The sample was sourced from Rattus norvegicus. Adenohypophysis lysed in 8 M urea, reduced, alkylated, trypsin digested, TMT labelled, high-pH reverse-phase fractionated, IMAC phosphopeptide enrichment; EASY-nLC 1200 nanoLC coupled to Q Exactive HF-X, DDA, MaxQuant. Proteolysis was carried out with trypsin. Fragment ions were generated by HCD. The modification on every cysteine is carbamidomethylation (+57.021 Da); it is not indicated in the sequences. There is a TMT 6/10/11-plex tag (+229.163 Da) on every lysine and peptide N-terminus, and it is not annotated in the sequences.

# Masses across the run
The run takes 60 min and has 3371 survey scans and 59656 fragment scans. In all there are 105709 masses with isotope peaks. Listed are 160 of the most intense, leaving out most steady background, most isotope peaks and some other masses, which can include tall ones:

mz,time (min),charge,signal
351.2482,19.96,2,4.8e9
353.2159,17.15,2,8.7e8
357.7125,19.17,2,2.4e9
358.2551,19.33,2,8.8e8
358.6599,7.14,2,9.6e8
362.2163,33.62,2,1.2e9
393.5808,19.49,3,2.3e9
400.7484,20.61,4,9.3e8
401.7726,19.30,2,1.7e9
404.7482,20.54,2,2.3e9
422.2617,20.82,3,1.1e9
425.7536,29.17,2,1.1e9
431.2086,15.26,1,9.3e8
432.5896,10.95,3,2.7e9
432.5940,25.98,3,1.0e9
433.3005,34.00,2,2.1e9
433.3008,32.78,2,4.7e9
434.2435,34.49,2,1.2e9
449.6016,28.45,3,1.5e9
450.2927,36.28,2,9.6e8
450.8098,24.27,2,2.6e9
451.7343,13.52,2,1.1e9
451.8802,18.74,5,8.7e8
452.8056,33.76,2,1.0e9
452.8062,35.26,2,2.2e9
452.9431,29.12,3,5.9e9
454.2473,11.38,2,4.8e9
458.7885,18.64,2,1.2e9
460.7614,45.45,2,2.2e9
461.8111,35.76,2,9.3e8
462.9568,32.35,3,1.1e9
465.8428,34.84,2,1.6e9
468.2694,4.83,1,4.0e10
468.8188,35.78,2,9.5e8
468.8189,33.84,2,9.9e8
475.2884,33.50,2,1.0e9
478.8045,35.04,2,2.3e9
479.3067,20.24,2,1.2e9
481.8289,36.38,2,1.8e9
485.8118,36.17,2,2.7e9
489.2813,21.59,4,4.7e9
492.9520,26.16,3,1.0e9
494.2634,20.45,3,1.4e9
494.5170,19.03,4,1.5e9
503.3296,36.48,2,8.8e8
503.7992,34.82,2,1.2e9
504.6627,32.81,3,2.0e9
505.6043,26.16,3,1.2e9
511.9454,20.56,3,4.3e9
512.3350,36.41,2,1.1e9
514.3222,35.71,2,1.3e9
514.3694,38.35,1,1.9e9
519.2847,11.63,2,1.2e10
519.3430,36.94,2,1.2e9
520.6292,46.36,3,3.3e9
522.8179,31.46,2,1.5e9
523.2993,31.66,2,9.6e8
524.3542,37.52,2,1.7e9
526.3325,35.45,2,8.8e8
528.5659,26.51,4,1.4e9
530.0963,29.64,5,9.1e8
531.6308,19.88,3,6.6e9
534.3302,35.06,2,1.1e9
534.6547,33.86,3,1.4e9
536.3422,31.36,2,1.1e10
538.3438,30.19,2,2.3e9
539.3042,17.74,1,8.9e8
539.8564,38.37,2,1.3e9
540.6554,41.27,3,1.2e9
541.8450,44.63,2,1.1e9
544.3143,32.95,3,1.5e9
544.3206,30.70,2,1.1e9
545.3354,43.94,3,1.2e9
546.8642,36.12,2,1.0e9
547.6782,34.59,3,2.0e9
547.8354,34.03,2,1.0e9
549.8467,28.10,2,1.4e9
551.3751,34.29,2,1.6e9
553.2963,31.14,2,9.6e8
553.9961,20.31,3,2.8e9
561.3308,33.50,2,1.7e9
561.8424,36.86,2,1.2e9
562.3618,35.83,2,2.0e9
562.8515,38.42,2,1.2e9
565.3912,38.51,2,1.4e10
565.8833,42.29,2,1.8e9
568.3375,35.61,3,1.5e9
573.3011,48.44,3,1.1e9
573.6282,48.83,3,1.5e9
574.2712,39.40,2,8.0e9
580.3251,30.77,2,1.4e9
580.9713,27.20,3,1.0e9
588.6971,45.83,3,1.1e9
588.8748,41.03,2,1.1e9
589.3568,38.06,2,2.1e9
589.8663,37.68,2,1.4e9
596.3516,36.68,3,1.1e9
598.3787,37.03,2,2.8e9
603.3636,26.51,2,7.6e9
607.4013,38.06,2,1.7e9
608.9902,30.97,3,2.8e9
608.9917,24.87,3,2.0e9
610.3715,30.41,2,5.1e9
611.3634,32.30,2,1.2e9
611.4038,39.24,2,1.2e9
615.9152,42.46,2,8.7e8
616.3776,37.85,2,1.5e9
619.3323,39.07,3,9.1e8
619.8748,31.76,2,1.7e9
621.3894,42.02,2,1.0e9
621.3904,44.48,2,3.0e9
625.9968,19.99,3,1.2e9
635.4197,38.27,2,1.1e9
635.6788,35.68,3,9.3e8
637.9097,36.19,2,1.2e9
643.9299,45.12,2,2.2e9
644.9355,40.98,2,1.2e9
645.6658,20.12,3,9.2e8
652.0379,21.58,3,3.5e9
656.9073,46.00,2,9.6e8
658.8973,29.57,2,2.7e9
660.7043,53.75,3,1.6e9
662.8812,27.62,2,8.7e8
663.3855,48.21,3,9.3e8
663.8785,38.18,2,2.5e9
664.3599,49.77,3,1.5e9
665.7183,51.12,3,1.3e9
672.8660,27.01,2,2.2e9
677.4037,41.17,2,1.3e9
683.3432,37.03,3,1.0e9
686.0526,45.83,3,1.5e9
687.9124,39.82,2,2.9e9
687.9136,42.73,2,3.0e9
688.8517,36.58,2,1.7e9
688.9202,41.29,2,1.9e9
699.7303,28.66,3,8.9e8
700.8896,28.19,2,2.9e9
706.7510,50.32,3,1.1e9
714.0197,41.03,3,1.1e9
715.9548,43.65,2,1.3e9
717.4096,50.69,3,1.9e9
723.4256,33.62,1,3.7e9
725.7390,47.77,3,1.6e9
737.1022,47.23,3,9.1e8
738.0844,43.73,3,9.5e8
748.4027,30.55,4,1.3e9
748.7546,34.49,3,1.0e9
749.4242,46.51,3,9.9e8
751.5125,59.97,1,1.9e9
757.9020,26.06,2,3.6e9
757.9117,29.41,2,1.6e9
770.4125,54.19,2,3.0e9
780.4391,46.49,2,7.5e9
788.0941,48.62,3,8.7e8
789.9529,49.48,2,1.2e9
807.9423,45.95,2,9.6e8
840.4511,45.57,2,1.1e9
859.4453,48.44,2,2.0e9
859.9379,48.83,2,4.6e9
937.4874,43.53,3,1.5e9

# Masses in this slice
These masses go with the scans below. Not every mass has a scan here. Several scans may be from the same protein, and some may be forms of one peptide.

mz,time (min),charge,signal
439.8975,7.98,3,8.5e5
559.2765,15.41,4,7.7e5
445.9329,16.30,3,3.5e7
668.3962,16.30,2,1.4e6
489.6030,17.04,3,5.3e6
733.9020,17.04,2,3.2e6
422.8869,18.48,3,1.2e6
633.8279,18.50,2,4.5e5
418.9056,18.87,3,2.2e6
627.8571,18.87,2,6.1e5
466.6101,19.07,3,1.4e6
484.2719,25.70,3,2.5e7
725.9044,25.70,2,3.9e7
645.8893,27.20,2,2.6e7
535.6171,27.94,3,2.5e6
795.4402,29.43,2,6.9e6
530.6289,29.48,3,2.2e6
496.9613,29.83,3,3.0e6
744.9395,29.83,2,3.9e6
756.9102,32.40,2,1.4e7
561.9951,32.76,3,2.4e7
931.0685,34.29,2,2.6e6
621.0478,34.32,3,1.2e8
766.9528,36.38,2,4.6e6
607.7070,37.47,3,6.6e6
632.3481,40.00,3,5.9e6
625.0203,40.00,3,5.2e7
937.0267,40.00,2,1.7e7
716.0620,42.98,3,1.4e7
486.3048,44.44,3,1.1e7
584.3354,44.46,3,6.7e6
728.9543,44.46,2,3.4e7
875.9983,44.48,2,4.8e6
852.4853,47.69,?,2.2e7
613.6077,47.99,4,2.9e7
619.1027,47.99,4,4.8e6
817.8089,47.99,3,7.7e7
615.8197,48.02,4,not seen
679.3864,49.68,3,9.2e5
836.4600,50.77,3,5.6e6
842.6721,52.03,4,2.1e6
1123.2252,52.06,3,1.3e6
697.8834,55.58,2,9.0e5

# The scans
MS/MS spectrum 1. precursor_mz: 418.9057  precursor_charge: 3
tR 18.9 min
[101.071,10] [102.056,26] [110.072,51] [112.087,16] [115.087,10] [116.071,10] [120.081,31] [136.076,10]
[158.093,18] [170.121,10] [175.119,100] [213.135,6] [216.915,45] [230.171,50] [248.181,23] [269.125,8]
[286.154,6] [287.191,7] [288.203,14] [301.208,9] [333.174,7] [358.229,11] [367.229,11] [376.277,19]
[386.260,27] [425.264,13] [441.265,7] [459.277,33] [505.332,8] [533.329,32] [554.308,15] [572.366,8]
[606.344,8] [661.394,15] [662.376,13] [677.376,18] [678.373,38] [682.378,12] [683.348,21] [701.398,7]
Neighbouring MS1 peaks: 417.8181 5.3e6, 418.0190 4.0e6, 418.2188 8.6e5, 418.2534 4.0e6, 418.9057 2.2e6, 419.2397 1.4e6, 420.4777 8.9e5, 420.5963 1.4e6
Candidate: QTLEEHLR
Confidence in the match: high
Interpreted peaks:
mz,ion
101.071,immonium Q
102.056,immonium E
110.072,immonium H
112.087,immonium R-NH3
158.093,y1-NH3
175.119,y1
213.135,y3^2
230.171,cleaved tag
288.203,y2
333.174,y5-H2O^2
358.229,b1
425.264,y3
441.265,b2-H2O
459.277,b2
554.308,y4
572.366,b3
683.348,y5
701.398,b4

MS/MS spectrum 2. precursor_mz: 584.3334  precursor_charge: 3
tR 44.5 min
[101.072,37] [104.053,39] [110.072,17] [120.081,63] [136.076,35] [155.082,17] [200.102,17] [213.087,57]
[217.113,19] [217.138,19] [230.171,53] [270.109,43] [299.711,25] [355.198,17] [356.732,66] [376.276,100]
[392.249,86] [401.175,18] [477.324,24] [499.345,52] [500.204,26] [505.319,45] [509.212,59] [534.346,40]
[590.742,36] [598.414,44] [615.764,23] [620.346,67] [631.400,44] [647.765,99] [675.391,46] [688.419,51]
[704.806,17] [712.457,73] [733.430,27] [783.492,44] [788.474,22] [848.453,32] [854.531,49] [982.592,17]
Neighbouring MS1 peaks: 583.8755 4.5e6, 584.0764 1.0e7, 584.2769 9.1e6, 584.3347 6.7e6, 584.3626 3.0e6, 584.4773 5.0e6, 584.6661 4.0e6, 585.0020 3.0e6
Candidate: SLSGTLTELDEK
Confidence in the match: high
Interpreted peaks:
mz,ion
230.171,cleaved tag
376.276,y1
505.319,y2
620.346,y3
675.391,b5
733.430,y4
788.474,b6
Likely co-fragmented peptide: DM[+15.9949]HGDSEYNIMFGPDICGPGTK, 5+, precursor 583.88. Ions: y2 477.324, y3 534.346, y4 631.400, y5 688.419, y6 848.453

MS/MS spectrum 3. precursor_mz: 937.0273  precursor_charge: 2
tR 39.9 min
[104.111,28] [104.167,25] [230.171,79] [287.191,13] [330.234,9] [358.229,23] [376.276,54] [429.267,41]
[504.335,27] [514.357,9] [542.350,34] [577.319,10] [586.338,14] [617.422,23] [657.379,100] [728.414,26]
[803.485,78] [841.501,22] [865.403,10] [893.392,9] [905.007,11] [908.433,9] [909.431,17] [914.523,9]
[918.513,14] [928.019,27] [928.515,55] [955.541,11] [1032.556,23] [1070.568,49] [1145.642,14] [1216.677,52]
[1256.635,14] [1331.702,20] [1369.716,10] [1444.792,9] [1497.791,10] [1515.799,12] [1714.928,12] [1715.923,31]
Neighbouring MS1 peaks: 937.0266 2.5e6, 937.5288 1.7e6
Candidate: GAAIDALNDGELQK
Confidence in the match: high
Interpreted peaks:
mz,ion
230.171,cleaved tag
287.191,b1
330.234,a2
358.229,b2
376.276,y1
429.267,b3
504.335,y2
514.357,a4
542.350,b4
617.422,y3
657.379,b5
728.414,b6
803.485,y5
841.501,b7
918.513,y6
928.019,p-H2O^2
928.515,p-NH3^2
955.541,b8
1032.556,y7
1070.568,b9
1145.642,y8
1216.677,y9
1256.635,b11
1331.702,y10
1369.716,b12
1444.792,y11
1497.791,b13

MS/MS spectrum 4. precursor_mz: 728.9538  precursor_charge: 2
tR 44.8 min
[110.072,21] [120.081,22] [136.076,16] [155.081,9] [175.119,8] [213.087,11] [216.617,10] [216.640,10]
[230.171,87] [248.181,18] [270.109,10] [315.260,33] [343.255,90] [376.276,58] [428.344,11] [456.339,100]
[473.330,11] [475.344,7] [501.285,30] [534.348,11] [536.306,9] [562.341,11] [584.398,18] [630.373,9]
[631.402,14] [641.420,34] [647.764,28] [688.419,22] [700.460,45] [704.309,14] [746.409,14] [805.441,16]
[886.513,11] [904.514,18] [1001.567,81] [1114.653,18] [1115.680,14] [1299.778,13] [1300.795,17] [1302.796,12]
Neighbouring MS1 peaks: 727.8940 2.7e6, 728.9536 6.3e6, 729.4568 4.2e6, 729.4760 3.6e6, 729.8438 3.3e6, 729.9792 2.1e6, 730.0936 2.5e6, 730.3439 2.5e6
Candidate: ILPPASLCK
Confidence in the match: high
Interpreted peaks:
mz,ion
230.171,cleaved tag
315.260,a1
343.255,b1
376.276,y1
428.344,a2
456.339,b2
501.285,y7^2
536.306,y2
904.514,y6
1001.567,y7
1114.653,y8

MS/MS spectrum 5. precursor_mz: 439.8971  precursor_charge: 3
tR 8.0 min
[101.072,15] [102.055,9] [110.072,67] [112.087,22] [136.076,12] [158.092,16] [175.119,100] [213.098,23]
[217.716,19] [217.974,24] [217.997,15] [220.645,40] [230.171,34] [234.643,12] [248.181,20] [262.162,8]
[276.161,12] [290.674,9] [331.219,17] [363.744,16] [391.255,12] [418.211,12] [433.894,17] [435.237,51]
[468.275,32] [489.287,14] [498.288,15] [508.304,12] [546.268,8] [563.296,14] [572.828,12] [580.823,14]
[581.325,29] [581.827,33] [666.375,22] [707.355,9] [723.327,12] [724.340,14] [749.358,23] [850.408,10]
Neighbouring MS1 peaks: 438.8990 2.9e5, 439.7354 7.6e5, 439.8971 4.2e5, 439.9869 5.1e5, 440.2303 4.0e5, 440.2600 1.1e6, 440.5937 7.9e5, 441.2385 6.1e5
Candidate: THTGEQPYR
Confidence in the match: high
Interpreted peaks:
mz,ion
101.072,immonium Q
102.055,immonium E
110.072,immonium H
112.087,immonium R-NH3
136.076,immonium Y
158.092,y1-NH3
175.119,y1
230.171,cleaved tag
234.643,b2^2
276.161,b3-H2O^2
331.219,b1
418.211,y3-NH3
433.894,p-H2O^3
435.237,y3
468.275,b2
546.268,y4-NH3
563.296,y4
749.358,y6
850.408,y7

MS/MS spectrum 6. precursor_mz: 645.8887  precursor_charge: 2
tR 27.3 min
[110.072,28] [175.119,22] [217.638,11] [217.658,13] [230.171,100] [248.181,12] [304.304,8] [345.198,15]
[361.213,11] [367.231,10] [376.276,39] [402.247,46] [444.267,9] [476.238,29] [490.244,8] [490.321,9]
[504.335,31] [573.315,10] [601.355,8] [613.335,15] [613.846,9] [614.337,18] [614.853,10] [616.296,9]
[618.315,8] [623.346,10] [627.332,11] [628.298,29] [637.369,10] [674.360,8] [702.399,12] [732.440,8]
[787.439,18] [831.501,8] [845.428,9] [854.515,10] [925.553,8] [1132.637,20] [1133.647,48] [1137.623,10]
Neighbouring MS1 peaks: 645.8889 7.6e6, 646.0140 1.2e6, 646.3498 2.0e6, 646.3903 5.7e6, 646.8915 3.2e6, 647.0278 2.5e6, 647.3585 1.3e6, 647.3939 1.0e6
Candidate: DVETLQK
Confidence in the match: high
Interpreted peaks:
mz,ion
230.171,cleaved tag
345.198,b1
376.276,y1
444.267,b2
504.335,y2
573.315,b3
637.369,p-NH3^2
674.360,b4
787.439,b5

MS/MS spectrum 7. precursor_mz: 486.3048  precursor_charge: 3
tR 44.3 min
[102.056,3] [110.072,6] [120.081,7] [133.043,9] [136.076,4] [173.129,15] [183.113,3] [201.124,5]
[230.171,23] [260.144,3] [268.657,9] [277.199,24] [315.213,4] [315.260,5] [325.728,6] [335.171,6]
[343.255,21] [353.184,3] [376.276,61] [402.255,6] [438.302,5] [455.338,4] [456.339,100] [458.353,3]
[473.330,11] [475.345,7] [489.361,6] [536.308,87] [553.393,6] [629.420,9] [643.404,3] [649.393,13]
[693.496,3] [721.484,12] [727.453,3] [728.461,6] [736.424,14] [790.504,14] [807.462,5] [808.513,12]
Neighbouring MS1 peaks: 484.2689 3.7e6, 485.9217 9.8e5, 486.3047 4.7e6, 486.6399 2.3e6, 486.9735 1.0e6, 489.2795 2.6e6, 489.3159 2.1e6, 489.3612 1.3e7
The same neutral mass as scan 4, at another charge. The peaks in common include that scan's b1, b2, y1 and y2.
Candidate: ILPPASLCK
Confidence in the match: high
Interpreted peaks:
mz,ion
133.043,immonium C(cam)
173.129,internal-SL-CO
183.113,internal-SL-H2O
201.124,internal-SL
230.171,cleaved tag
260.144,y2-NH3^2
268.657,y2^2
315.260,a1
343.255,b1
353.184,internal-PPAS
376.276,y1
456.339,b2
536.308,y2
553.393,b3
649.393,y3
721.484,b5
736.424,y4
790.504,b6-H2O
807.462,y5
808.513,b6

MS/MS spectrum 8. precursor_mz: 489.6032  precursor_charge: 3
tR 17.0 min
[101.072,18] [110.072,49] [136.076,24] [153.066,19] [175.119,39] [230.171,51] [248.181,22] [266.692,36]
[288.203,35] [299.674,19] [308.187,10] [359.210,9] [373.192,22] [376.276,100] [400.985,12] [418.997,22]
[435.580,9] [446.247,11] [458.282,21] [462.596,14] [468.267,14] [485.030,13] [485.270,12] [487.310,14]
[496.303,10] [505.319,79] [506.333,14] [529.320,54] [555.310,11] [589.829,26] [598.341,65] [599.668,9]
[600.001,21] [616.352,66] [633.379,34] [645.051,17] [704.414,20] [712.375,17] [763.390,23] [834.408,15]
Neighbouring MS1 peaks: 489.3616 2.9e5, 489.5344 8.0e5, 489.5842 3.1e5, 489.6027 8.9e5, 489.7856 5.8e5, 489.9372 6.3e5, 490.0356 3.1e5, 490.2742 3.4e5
Candidate: EVASM[+15.9949]AQEK
Confidence in the match: high
Interpreted peaks:
mz,ion
101.072,immonium Q
230.171,cleaved tag
308.187,y3-H2O^2
359.210,b1
376.276,y1
458.282,b2
487.310,y2-H2O
505.319,y2
529.320,b3
598.341,b4-H2O
616.352,b4
633.379,y3
704.414,y4
763.390,b5

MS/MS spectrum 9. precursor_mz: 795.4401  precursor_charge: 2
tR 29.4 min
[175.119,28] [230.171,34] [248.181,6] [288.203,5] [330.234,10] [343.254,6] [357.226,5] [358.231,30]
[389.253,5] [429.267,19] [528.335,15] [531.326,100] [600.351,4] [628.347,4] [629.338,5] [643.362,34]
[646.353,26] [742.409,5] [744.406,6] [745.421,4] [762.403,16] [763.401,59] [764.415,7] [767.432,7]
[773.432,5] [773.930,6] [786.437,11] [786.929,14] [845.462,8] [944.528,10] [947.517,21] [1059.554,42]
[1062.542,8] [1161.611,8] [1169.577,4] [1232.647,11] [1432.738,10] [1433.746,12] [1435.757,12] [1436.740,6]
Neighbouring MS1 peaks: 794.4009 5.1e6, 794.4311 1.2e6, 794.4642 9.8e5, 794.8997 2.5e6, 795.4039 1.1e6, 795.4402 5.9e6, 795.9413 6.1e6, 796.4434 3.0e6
Candidate: QAVDTTVN[+0.9840]GVSIR
Confidence in the match: high
Interpreted peaks:
mz,ion
175.119,y1
230.171,cleaved tag
288.203,y2
330.234,a1
357.226,y3-H2O
358.231,b1
429.267,b2
528.335,b3
531.326,y5
628.347,y6-H2O
643.362,b4
646.353,y6
744.406,b5
745.421,y7
786.437,p-H2O^2
786.929,p-NH3^2
845.462,b6
944.528,b7
947.517,y9
1059.554,b8
1062.542,y10
1161.611,y11
1232.647,y12

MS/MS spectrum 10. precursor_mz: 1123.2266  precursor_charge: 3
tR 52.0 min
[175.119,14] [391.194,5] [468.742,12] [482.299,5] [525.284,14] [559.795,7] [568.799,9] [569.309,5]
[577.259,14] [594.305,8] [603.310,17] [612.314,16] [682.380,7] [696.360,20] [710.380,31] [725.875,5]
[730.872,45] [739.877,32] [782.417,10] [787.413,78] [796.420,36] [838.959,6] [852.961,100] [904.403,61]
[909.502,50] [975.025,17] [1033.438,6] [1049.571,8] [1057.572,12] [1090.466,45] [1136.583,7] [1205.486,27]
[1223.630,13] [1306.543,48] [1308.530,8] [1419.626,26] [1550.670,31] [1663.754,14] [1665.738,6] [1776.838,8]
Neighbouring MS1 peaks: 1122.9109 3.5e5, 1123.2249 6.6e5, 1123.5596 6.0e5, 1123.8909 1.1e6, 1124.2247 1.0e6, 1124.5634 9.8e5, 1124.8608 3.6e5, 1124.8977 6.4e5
Candidate: AQGSHPELSSPASILIMLTDGEPTEGETDR
Confidence in the match: high
Interpreted peaks:
mz,ion
175.119,y1
391.194,y3
468.742,b7^2
482.299,internal-PASIL
525.284,b8^2
559.795,b9-H2O^2
568.799,b9^2
577.259,y5
603.310,b10-H2O^2
612.314,b10^2
696.360,b12^2
710.380,b5
730.872,b13-H2O^2
739.877,b13^2
787.413,b14-H2O^2
796.420,b14^2
852.961,b15^2
904.403,y8
909.502,b16^2
975.025,b17^2
1033.438,y9
1090.466,y10
1136.583,b9
1205.486,y11
1223.630,b10
1306.543,y12
1419.626,y13
1550.670,y14
1663.754,y15
1776.838,y16

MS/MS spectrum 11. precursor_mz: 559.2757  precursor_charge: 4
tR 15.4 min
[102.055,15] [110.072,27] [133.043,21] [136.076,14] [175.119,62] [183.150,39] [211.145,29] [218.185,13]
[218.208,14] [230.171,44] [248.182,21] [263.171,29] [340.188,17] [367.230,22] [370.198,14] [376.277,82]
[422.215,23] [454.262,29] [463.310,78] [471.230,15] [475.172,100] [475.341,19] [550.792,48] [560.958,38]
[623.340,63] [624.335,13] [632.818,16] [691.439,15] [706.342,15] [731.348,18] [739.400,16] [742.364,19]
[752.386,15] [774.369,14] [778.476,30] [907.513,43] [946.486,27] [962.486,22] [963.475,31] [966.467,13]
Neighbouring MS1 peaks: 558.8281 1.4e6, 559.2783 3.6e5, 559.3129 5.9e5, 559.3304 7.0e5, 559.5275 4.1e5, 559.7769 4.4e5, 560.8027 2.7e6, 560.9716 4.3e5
Candidate: HSVGELQHM[+15.9949]M[+15.9949]AECSK
Confidence in the match: high
Interpreted peaks:
mz,ion
102.055,immonium E
110.072,immonium H
133.043,immonium C(cam)
230.171,cleaved tag
367.230,b1
370.198,b5^2
376.277,y1
422.215,b9^3
454.262,b2
463.310,y2
471.230,b10^3
550.792,b8-NH3^2
623.340,y3
632.818,b9^2
706.342,b10^2
739.400,b5
752.386,y4

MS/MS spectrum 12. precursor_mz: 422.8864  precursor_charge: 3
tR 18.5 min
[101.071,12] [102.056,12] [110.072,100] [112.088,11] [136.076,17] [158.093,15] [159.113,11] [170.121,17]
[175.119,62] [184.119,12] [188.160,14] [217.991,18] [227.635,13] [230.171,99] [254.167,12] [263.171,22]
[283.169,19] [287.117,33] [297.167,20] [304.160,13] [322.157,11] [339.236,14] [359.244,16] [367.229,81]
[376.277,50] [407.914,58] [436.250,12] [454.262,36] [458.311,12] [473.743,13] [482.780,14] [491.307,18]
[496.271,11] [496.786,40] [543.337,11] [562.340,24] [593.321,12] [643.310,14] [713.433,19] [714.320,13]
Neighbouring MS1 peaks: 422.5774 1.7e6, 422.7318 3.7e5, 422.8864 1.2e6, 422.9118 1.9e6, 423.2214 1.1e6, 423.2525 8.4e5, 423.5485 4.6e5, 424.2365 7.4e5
Candidate: HSVGELQHM
Confidence in the match: fairly high
Interpreted peaks:
mz,ion
101.071,immonium Q
102.056,immonium E
110.072,immonium H
184.119,b1^2
227.635,b2^2
230.171,cleaved tag
287.117,y2
339.236,a1
367.229,b1
436.250,b2-H2O
454.262,b2
714.320,y6

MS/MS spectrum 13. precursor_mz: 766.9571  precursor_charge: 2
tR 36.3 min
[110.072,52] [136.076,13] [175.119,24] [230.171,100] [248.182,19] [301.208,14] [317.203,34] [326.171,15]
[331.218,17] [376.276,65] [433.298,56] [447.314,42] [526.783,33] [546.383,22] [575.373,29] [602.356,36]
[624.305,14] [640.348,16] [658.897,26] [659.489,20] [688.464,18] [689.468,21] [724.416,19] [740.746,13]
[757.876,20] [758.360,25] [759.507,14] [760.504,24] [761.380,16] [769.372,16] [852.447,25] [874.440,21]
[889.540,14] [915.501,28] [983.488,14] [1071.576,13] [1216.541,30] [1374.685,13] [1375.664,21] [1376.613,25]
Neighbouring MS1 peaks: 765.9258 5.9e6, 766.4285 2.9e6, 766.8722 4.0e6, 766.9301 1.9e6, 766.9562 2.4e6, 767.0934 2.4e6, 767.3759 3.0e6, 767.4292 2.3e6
Candidate: AYCHILLGK
Confidence in the match: high
Interpreted peaks:
mz,ion
110.072,immonium H
136.076,immonium Y
230.171,cleaved tag
301.208,b1
376.276,y1
433.298,y2
546.383,y3
624.305,b3
874.440,b5

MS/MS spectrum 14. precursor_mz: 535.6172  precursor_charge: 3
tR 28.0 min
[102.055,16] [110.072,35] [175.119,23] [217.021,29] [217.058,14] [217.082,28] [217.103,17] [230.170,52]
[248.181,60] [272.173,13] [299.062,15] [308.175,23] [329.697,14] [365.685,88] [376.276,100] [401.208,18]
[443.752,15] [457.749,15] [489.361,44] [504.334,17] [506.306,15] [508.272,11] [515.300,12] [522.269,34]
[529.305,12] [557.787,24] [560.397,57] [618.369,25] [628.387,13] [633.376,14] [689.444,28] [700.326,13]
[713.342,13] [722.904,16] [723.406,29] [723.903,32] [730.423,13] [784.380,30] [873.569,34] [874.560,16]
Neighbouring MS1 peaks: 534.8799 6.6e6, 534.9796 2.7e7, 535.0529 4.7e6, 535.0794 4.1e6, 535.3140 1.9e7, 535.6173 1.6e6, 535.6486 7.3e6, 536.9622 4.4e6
Candidate: STSLLSSPDSEPR
Confidence in the match: fairly high
Interpreted peaks:
mz,ion
102.055,immonium E
175.119,y1
230.170,cleaved tag
272.173,y2
401.208,y3
618.369,b4
700.326,y6

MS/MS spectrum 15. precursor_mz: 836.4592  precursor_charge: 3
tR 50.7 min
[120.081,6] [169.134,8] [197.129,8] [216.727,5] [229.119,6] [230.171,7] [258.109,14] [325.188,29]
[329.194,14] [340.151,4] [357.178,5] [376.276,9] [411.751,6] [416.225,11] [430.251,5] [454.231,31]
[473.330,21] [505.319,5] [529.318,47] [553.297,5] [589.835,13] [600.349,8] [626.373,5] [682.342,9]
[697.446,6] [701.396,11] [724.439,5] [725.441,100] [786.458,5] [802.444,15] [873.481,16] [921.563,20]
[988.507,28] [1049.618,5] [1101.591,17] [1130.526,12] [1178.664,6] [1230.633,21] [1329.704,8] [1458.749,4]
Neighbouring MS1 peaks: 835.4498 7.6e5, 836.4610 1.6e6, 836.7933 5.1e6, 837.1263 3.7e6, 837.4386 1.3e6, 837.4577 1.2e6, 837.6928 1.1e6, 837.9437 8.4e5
Candidate: EAVPVPVQEVEIDATTALSGPR
Confidence in the match: high
Interpreted peaks:
mz,ion
169.134,internal-VP-CO
197.129,internal-VP
229.119,internal-EV
230.171,cleaved tag
258.109,internal-QE
325.188,internal-PVQ
329.194,y3
357.178,internal-VQE
416.225,y4
430.251,b2
454.231,internal-PVQE
529.318,b3
553.297,internal-PVQEV
600.349,y6
626.373,b4
682.342,internal-PVQEVE
697.446,a5
701.396,y7
725.441,b5
802.444,y8
873.481,y9
921.563,b7
988.507,y10
1049.618,b8
1101.591,y11
1178.664,b9
1230.633,y12
1329.704,y13
1458.749,y14

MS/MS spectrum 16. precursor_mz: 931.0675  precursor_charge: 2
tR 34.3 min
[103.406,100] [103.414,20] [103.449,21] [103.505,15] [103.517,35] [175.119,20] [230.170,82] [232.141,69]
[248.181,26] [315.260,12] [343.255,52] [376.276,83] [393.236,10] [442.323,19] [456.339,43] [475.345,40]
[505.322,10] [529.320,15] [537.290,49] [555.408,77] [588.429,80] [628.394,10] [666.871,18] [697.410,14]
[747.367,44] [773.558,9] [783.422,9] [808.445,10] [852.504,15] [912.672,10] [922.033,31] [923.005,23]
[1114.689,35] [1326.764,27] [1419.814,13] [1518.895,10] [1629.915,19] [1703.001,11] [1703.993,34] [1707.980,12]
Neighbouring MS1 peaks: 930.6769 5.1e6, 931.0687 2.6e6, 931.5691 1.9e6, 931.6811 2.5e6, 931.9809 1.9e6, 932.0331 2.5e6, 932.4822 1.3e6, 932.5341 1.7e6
Candidate: LVGEIKEEEK
Confidence in the match: high
Interpreted peaks:
mz,ion
230.170,cleaved tag
315.260,a1
343.255,b1
376.276,y1
442.323,b2
505.322,y2
628.394,b4
1419.814,y8
1518.895,y9

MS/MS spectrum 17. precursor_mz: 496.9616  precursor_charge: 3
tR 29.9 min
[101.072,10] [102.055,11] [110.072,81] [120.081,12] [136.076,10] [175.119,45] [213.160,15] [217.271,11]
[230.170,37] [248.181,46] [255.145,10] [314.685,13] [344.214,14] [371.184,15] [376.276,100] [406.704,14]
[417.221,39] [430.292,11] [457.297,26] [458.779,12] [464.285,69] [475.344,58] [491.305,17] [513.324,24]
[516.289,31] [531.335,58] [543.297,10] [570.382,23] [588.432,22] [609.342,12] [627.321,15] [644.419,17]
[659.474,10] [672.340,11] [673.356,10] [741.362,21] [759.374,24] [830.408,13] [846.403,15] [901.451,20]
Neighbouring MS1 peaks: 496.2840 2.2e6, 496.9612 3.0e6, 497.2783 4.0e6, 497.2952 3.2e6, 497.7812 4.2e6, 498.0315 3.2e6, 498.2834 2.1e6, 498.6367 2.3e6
Candidate: SPEESAALVK
Confidence in the match: high
Interpreted peaks:
mz,ion
102.055,immonium E
230.170,cleaved tag
376.276,y1
475.344,y2
543.297,b3
588.432,y3
659.474,y4
672.340,b4
741.362,b5-H2O
759.374,b5
830.408,b6
901.451,b7

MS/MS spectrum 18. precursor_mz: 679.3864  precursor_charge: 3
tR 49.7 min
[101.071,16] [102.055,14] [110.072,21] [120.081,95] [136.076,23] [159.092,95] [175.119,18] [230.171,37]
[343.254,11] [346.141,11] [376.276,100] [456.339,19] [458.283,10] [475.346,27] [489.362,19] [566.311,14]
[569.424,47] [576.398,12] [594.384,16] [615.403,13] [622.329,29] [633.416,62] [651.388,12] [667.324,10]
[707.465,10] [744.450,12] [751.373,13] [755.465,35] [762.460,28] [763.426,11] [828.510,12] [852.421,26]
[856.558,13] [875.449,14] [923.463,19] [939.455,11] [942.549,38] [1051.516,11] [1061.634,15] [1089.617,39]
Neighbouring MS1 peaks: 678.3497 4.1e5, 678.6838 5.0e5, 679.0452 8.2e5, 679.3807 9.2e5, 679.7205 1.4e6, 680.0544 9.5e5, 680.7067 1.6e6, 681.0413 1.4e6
Candidate: LLLWTQQATEGYAGVR isolated at M+1
Confidence in the match: fairly high
Interpreted peaks:
mz,ion
101.071,immonium Q
102.055,immonium E
136.076,immonium Y
159.092,immonium W
175.119,y1
230.171,cleaved tag
343.254,b1
456.339,b2
569.424,b3
622.329,y6
751.373,y7
852.421,y8
856.558,b5
923.463,y9
1051.516,y10

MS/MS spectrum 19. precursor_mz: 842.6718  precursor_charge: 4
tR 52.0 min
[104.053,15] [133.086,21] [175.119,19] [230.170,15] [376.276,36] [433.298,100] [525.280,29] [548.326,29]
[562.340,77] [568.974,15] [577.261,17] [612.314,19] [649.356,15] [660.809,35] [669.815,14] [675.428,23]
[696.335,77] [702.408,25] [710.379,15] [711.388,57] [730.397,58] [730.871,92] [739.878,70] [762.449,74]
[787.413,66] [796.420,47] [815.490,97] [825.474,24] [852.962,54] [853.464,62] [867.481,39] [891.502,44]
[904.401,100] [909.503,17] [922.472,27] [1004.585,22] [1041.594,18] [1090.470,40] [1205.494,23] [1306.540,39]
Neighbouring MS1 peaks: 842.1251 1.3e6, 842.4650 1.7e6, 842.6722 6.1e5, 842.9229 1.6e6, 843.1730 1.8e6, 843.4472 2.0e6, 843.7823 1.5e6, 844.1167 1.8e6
Same neutral mass as scan 10, at another charge and at about the same time. Recurring here: that scan's b15^2, b16^2, y1, y5, y8, y10, y11 and y12.
Candidate: AQGSHPELSSPASILIMLTDGEPTEGETDR
Confidence in the match: fairly high
Interpreted peaks:
mz,ion
104.053,immonium M
175.119,y1
230.170,cleaved tag
525.280,b8^2
577.261,y5
612.314,b10^2
710.379,b5
730.871,b13-H2O^2
739.878,b13^2
787.413,b14-H2O^2
796.420,b14^2
852.962,b15^2
853.464,b15^2 isotope
904.401,y8
909.503,b16^2
1090.470,y10
1205.494,y11
1306.540,y12
Likely co-fragmented peptide: GAGAYICGEETALIESIEGK, 3+, precursor 842.78. Ions: y1 376.276, y2 433.298, y3 562.340, b5 649.356, y4 675.428, y6 891.502, b7 922.472, y7 1004.585

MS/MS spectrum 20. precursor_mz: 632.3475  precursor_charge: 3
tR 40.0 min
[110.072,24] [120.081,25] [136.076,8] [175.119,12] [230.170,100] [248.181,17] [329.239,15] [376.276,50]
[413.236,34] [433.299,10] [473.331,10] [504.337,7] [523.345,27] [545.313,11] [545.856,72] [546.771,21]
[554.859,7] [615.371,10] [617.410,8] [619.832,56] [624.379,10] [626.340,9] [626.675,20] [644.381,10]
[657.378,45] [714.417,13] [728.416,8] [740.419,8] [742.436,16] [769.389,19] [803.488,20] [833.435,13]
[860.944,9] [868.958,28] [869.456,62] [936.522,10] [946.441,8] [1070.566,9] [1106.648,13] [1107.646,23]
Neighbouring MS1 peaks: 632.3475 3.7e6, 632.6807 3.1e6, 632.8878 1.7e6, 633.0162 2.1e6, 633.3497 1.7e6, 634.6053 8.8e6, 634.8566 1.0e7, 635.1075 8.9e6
Candidate: GAAIDALNDGELQK and a sodium ion in place of a proton (+21.982 Da), position not fixed by the fragments
Confidence in the match: low
Interpreted peaks:
mz,ion
230.170,cleaved tag
376.276,y1
504.337,y2
619.832,y9^2
626.340,p-H2O^3
626.675,p-NH3^3
657.378,b5
728.416,b6
803.488,y5

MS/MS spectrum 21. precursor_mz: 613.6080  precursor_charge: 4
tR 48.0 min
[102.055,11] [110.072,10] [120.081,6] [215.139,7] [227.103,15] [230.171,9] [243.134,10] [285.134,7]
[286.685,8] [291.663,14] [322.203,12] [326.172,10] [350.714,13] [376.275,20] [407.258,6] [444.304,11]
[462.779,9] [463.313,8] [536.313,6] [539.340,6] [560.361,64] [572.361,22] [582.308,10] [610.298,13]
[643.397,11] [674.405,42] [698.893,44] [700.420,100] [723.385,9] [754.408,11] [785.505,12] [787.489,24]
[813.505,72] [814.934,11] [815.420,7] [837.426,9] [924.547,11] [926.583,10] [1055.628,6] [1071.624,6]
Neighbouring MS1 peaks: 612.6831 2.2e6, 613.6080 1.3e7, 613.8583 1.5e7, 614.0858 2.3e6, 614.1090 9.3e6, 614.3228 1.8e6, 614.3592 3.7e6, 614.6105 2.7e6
Candidate: TLQAGLLEPEVFHLNPSK
Confidence in the match: high
Interpreted peaks:
mz,ion
102.055,immonium E
110.072,immonium H
120.081,immonium F
215.139,internal-LE-CO
227.103,internal-EP
230.171,cleaved tag
243.134,internal-LE
285.134,internal-FH
326.172,internal-PEV
376.275,y1
444.304,b2
462.779,y6^2
463.313,y2
536.313,y7^2
560.361,y3
572.361,b3
610.298,internal-PEVFH
643.397,b4
674.405,y4
698.893,y10^2
700.420,b5
723.385,internal-PEVFHL
754.408,y11-H2O^2
785.505,a6
787.489,y5
813.505,b6
924.547,y6
926.583,b7
1055.628,b8
1071.624,y7

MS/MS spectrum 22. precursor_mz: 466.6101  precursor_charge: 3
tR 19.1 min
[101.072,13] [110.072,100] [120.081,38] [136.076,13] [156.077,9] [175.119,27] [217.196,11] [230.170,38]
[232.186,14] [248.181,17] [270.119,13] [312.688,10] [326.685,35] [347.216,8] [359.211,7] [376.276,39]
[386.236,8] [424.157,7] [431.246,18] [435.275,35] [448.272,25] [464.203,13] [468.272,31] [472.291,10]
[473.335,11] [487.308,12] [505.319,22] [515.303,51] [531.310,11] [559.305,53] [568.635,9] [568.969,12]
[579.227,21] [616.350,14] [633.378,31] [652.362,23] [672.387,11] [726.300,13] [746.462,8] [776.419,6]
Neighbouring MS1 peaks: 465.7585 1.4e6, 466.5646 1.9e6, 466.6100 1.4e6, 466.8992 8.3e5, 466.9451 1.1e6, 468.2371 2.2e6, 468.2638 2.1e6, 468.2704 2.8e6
Candidate: EGVHIQEK
Confidence in the match: high
Interpreted peaks:
mz,ion
101.072,immonium Q
110.072,immonium H
230.170,cleaved tag
326.685,b4^2
359.211,b1
376.276,y1
487.308,a3
505.319,y2
515.303,b3
616.350,y3-NH3
633.378,y3
652.362,b4
746.462,y4

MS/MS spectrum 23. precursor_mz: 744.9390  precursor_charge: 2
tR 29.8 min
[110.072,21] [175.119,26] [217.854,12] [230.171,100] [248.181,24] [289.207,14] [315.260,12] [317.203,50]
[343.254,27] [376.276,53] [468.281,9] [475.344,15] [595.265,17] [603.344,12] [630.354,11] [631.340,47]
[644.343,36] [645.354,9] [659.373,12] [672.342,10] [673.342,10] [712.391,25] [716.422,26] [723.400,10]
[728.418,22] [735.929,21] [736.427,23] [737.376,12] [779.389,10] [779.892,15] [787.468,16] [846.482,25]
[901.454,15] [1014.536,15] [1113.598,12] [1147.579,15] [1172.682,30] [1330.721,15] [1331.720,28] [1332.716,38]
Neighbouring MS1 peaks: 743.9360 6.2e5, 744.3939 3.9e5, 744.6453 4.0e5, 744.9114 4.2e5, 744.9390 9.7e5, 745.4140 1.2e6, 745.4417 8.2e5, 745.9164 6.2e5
Same neutral mass as scan 17, in a different charge state and at about the same time. Recurring here: that scan's b4, b7, y1 and y2.
Candidate: SPEESAALVK
Confidence in the match: high
Interpreted peaks:
mz,ion
230.171,cleaved tag
289.207,a1
317.203,b1
376.276,y1
475.344,y2
644.343,a4
672.342,b4
735.929,p-H2O^2
736.427,p-NH3^2
901.454,b7
1014.536,b8
1113.598,b9
1172.682,y9

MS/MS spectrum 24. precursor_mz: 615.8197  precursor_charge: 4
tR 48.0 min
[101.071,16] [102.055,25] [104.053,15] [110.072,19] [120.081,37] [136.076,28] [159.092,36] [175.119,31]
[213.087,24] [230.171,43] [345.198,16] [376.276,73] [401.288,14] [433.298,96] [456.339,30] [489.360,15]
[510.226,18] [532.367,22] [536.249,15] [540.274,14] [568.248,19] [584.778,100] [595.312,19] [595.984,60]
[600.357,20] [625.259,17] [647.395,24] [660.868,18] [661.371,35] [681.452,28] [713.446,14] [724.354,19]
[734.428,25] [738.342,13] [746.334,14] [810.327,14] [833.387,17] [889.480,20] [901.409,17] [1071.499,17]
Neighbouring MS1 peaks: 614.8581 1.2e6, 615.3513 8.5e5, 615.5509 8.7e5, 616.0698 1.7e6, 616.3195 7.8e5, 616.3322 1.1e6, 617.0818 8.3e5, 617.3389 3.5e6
Candidate: SFMESGGTVLSTNWSDVGK
Confidence in the match: fairly high
Interpreted peaks:
mz,ion
102.055,immonium E
104.053,immonium M
120.081,immonium F
159.092,immonium W
230.171,cleaved tag
376.276,y1
433.298,y2
532.367,y3
595.312,b3
647.395,y4
724.354,b4
734.428,y5

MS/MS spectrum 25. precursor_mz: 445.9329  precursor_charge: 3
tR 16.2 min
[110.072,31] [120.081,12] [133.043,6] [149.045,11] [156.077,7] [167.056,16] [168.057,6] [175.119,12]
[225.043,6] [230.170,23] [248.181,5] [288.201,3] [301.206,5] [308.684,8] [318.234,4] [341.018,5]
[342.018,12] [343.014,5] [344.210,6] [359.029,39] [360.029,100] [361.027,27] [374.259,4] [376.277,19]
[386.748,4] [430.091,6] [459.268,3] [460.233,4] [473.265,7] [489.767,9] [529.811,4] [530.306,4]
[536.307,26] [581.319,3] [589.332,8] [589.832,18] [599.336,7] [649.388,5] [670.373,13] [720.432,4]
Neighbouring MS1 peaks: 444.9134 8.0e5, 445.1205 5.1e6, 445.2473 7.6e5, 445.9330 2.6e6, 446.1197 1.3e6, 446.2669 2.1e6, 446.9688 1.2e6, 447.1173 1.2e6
Candidate: RTEALCK
Confidence in the match: high
Interpreted peaks:
mz,ion
133.043,immonium C(cam)
230.170,cleaved tag
308.684,b3^2
376.277,y1
536.307,y2
599.336,b3-NH3
649.388,y3
670.373,b4-NH3
720.432,y4

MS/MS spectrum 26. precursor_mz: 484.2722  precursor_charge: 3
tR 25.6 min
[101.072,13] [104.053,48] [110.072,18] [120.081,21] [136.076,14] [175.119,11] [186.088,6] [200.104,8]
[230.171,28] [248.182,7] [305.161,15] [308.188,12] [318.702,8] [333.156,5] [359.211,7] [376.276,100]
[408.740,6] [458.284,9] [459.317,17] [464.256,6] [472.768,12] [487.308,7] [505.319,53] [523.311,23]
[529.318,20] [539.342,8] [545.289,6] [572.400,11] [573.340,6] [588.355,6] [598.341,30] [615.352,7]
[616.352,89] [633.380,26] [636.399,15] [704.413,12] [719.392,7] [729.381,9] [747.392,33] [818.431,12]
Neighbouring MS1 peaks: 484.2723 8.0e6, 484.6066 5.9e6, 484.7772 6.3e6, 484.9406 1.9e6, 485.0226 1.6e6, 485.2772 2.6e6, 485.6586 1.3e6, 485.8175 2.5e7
Compared with scan 8, the neutral mass is about 15.99 Da lighter. The peaks in common include scan 8's b1, b2, b3, b4, y1, y2, y3 and y4. Moved by the same mass: scan 8's b5 to 747.392.
Candidate: EVASMAQEK
Confidence in the match: high
Interpreted peaks:
mz,ion
101.072,immonium Q
104.053,immonium M
200.104,internal-AQ
230.171,cleaved tag
308.188,y3-H2O^2
359.211,b1
376.276,y1
458.284,b2
487.308,y2-H2O
505.319,y2
529.318,b3
588.355,a4
598.341,b4-H2O
616.352,b4
633.380,y3
704.413,y4
719.392,a5
729.381,b5-H2O
747.392,b5
818.431,b6

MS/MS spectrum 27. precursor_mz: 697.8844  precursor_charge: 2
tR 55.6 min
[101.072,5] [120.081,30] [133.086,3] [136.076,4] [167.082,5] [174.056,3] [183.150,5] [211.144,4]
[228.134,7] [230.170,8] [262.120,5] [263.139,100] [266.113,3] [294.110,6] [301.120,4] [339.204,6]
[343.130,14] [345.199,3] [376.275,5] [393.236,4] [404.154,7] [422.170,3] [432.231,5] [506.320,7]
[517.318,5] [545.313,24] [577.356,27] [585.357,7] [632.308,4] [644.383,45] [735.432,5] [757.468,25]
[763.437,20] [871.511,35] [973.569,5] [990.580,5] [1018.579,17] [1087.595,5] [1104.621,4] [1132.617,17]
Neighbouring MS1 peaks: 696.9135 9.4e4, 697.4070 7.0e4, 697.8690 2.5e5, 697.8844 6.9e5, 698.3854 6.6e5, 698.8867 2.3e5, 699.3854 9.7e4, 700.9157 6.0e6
Candidate: DSIVLNFNPF
Confidence in the match: high
Interpreted peaks:
mz,ion
120.081,immonium F
228.134,internal-LN
230.170,cleaved tag
262.120,internal-NF
263.139,y2
345.199,b1
432.231,b2
517.318,a3
545.313,b3
644.383,b4
757.468,b5
871.511,b6
990.580,a7
1018.579,b7
1104.621,a8
1132.617,b8

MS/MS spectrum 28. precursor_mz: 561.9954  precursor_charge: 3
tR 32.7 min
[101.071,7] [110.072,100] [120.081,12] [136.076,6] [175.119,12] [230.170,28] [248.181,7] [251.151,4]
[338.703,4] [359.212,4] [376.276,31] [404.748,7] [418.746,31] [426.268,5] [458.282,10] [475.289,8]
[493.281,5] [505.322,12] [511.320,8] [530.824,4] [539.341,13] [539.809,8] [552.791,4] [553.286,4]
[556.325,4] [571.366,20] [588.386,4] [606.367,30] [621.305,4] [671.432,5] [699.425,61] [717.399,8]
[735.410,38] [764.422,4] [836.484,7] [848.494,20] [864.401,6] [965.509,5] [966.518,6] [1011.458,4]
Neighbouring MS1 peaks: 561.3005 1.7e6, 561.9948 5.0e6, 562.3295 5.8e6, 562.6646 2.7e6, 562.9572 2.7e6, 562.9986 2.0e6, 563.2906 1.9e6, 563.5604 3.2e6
Candidate: EVLQHLETEK
Confidence in the match: high
Interpreted peaks:
mz,ion
101.071,immonium Q
110.072,immonium H
230.170,cleaved tag
251.151,internal-HL
359.212,b1
376.276,y1
418.746,b5^2
458.282,b2
475.289,b6^2
493.281,y6^2
505.322,y2
539.809,b7^2
556.325,p-NH3^3
571.366,b3
606.367,y3
671.432,a4
699.425,b4
717.399,y4-H2O
735.410,y4
836.484,b5
848.494,y5

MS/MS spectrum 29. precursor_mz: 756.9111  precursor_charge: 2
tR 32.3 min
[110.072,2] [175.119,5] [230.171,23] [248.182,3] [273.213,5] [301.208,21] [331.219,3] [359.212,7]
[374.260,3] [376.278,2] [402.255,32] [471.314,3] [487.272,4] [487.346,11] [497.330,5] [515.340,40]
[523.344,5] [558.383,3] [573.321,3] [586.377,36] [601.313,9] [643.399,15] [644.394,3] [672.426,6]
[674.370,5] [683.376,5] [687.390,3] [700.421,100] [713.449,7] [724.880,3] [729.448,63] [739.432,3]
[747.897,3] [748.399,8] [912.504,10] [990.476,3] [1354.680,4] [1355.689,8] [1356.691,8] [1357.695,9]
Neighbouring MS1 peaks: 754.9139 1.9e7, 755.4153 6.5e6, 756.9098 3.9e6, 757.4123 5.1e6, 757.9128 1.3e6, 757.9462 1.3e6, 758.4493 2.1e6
Candidate: EQNPYEKF
Confidence in the match: fairly high
Interpreted peaks:
mz,ion
230.171,cleaved tag
331.219,a1
359.212,b1
487.272,b2
523.344,y2
573.321,a3
601.313,b3
674.370,b7^2
747.897,p-H2O^2
748.399,p-NH3^2
912.504,y5
990.476,b6

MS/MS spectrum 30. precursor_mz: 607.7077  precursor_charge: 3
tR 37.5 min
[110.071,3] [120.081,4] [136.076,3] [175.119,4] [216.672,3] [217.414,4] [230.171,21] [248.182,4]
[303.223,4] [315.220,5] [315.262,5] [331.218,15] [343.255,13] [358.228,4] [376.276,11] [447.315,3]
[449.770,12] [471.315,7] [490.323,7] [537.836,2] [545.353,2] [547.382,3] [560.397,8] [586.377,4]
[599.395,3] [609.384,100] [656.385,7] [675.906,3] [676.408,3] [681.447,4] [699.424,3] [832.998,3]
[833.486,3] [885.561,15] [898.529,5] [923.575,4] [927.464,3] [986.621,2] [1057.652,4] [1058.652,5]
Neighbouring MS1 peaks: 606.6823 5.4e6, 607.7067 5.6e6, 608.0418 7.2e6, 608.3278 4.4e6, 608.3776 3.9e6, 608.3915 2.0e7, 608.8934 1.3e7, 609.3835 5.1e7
Candidate: QLPILEPGDKPR
Confidence in the match: high
Interpreted peaks:
mz,ion
175.119,y1
230.171,cleaved tag
315.220,y3^2
358.228,b1
449.770,y6^2
471.315,b2
675.906,y10^2
676.408,y10^2 isotope
681.447,b4
898.529,y6
923.575,b6

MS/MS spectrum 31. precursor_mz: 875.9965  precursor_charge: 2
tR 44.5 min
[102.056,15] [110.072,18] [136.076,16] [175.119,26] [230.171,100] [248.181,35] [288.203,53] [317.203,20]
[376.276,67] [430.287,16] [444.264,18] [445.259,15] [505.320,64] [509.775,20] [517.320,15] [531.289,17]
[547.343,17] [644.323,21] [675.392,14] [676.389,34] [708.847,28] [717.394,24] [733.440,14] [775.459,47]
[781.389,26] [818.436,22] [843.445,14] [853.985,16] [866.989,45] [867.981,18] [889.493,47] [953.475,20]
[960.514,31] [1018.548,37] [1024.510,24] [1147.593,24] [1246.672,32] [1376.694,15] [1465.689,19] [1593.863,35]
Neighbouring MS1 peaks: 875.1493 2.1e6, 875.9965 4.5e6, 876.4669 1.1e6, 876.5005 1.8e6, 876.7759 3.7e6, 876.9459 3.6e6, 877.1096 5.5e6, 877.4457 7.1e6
The same neutral mass as scan 2, in a different charge state and at about the same time. The peaks in common include that scan's b5, y1 and y2.
Candidate: SLSGTLTELDEK
Confidence in the match: high
Interpreted peaks:
mz,ion
102.056,immonium E
230.171,cleaved tag
317.203,b1
376.276,y1
430.287,b2
505.320,y2
517.320,b3
675.392,b5
866.989,p-H2O^2
1246.672,b10
Likely co-fragmented peptide: AFVEVNEEGTEAVAATGSTITM[+15.9949]R, 3+, precursor 876.78. Ions: y1 175.119, b3 547.343, b4 676.389, b5 775.459, y7 781.389, y9 953.475, b7 1018.548, y10 1024.510, b8 1147.593

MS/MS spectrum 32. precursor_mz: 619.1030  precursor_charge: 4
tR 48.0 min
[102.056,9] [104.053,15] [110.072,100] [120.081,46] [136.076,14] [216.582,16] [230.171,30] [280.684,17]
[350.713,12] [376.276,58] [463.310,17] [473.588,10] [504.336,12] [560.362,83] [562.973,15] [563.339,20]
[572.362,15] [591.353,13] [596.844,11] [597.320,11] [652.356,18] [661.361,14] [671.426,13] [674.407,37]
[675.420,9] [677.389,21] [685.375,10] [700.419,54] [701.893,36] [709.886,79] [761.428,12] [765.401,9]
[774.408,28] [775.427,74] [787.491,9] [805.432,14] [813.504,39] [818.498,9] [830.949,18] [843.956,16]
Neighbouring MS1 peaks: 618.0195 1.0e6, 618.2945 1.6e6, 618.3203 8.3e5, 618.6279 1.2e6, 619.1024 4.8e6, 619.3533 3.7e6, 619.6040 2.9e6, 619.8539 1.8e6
Relative to scan 21, this peptide measures about 21.98 Da heavier. Shared peaks include scan 21's b3, b5, b6, y1, y2, y3, y4 and y5. Shifted by that mass, divided by the ion's charge: that scan's y10^2 to 709.886.
Candidate: TLQAGLLEPEVFHLNPSK and a sodium ion in place of a proton (+21.982 Da), position not fixed by the fragments
Confidence in the match: fairly high
Interpreted peaks:
mz,ion
102.056,immonium E
110.072,immonium H
120.081,immonium F
230.171,cleaved tag
280.684,y3^2
376.276,y1
463.310,y2
473.588,y10^3
560.362,y3
572.362,b3
652.356,y9-H2O^2
661.361,y9^2
674.407,y4
700.419,b5
709.886,y10^2
765.401,y11-H2O^2
774.408,y11^2
787.491,y5
813.504,b6
830.949,y12^2
843.956,b13^2

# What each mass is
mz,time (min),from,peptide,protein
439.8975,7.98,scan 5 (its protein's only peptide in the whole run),THTGEQPYR,Prdm16 (rests on one peptide)
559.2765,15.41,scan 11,HSVGELQHM[+15.9949]M[+15.9949]AECSK,Cpt2
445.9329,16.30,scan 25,RTEALCK,Cpt2
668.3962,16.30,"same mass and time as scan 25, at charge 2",RTEALCK,Cpt2
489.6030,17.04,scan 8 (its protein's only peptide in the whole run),EVASM[+15.9949]AQEK,Bckdhb (rests on one peptide)
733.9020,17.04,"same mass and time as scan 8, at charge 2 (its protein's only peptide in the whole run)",EVASM[+15.9949]AQEK,Bckdhb (rests on one peptide)
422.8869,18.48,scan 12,HSVGELQHM,Cpt2
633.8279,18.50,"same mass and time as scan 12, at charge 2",HSVGELQHM,Cpt2
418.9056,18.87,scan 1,QTLEEHLR,a variant or close relative of Dst
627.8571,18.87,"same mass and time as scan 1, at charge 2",QTLEEHLR,a variant or close relative of Dst
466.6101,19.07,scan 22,EGVHIQEK,Dst
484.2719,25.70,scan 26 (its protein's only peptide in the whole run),EVASMAQEK,Bckdhb (rests on one peptide)
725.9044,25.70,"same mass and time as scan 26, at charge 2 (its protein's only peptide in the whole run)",EVASMAQEK,Bckdhb (rests on one peptide)
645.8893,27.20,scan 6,DVETLQK,Dst
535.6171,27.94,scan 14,STSLLSSPDSEPR,Dcaf6
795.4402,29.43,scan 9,QAVDTTVN[+0.9840]GVSIR,Itih1
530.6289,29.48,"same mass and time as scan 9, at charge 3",QAVDTTVN[+0.9840]GVSIR,Itih1
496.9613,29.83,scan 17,SPEESAALVK,Rabggta
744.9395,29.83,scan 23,SPEESAALVK,Rabggta
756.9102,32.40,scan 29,EQNPYEKF,Pttg1ip
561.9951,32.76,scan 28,EVLQHLETEK,Rabggta
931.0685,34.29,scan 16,LVGEIKEEEK,Sugt1
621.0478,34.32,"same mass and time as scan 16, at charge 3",LVGEIKEEEK,Sugt1
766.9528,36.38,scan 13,AYCHILLGK,Sugt1
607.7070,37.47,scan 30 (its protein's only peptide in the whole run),QLPILEPGDKPR,Rabepk (rests on one peptide)
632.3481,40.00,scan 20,"GAAIDALNDGELQK, carrying a sodium ion in place of a proton (+21.982 Da) at an undetermined site (only a guess)","St13, if the peptide is right"
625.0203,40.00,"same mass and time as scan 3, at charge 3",GAAIDALNDGELQK,St13
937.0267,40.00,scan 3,GAAIDALNDGELQK,St13
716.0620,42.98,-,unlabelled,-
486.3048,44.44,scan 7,ILPPASLCK,Pttg1ip
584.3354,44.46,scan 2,SLSGTLTELDEK,Dst
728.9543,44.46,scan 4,ILPPASLCK,Pttg1ip
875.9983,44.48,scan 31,SLSGTLTELDEK,Dst
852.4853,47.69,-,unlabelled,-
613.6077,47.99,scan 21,TLQAGLLEPEVFHLNPSK,Cpt2
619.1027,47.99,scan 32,"TLQAGLLEPEVFHLNPSK, carrying a sodium ion in place of a proton (+21.982 Da) at an undetermined site",Cpt2
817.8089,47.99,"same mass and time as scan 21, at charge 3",TLQAGLLEPEVFHLNPSK,Cpt2
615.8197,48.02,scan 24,SFMESGGTVLSTNWSDVGK,Sugt1
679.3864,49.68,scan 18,LLLWTQQATEGYAGVR isolated at M+1,Dst
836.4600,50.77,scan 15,EAVPVPVQEVEIDATTALSGPR,Nudcd3
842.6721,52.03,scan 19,AQGSHPELSSPASILIMLTDGEPTEGETDR,Itih1
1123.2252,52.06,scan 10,AQGSHPELSSPASILIMLTDGEPTEGETDR,Itih1
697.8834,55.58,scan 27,DSIVLNFNPF,Cpt2

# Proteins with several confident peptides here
- Scans 1, 2, 6, 18, 22 and 31: 5 peptides of Dystonin (Dst, A0A8I5ZQD4) or of its close relatives.
- Scans 4, 7 and 29: 2 peptides of Pituitary tumor-transforming gene 1 protein-interacting protein (Pttg1ip, Q6P767). These scans cover residues 71-79 and 167-174 of its 174 residues.
- Scans 9, 10 and 19: 2 peptides of Inter-alpha-trypsin inhibitor heavy chain H1 (Itih1, B2RYM3). These scans cover residues 36-48 and 378-407 of its 904 residues.
- Scans 11, 12, 21, 25, 27 and 32: 5 peptides of Carnitine O-palmitoyltransferase 2, mitochondrial (Cpt2, P18886). These scans cover residues 79-85, 125-134, 165-182 and 523-537 of its 658 residues.
- Scans 13, 16 and 24: 3 peptides of Protein SGT1 homolog (Sugt1, B0BN85). These scans cover residues 52-60, 261-270 and 302-320 of its 336 residues.
- Scans 17, 23 and 28: 2 peptides of Geranylgeranyl transferase type-2 subunit alpha (Rabggta, Q08602). These scans cover residues 71-90 of its 567 residues.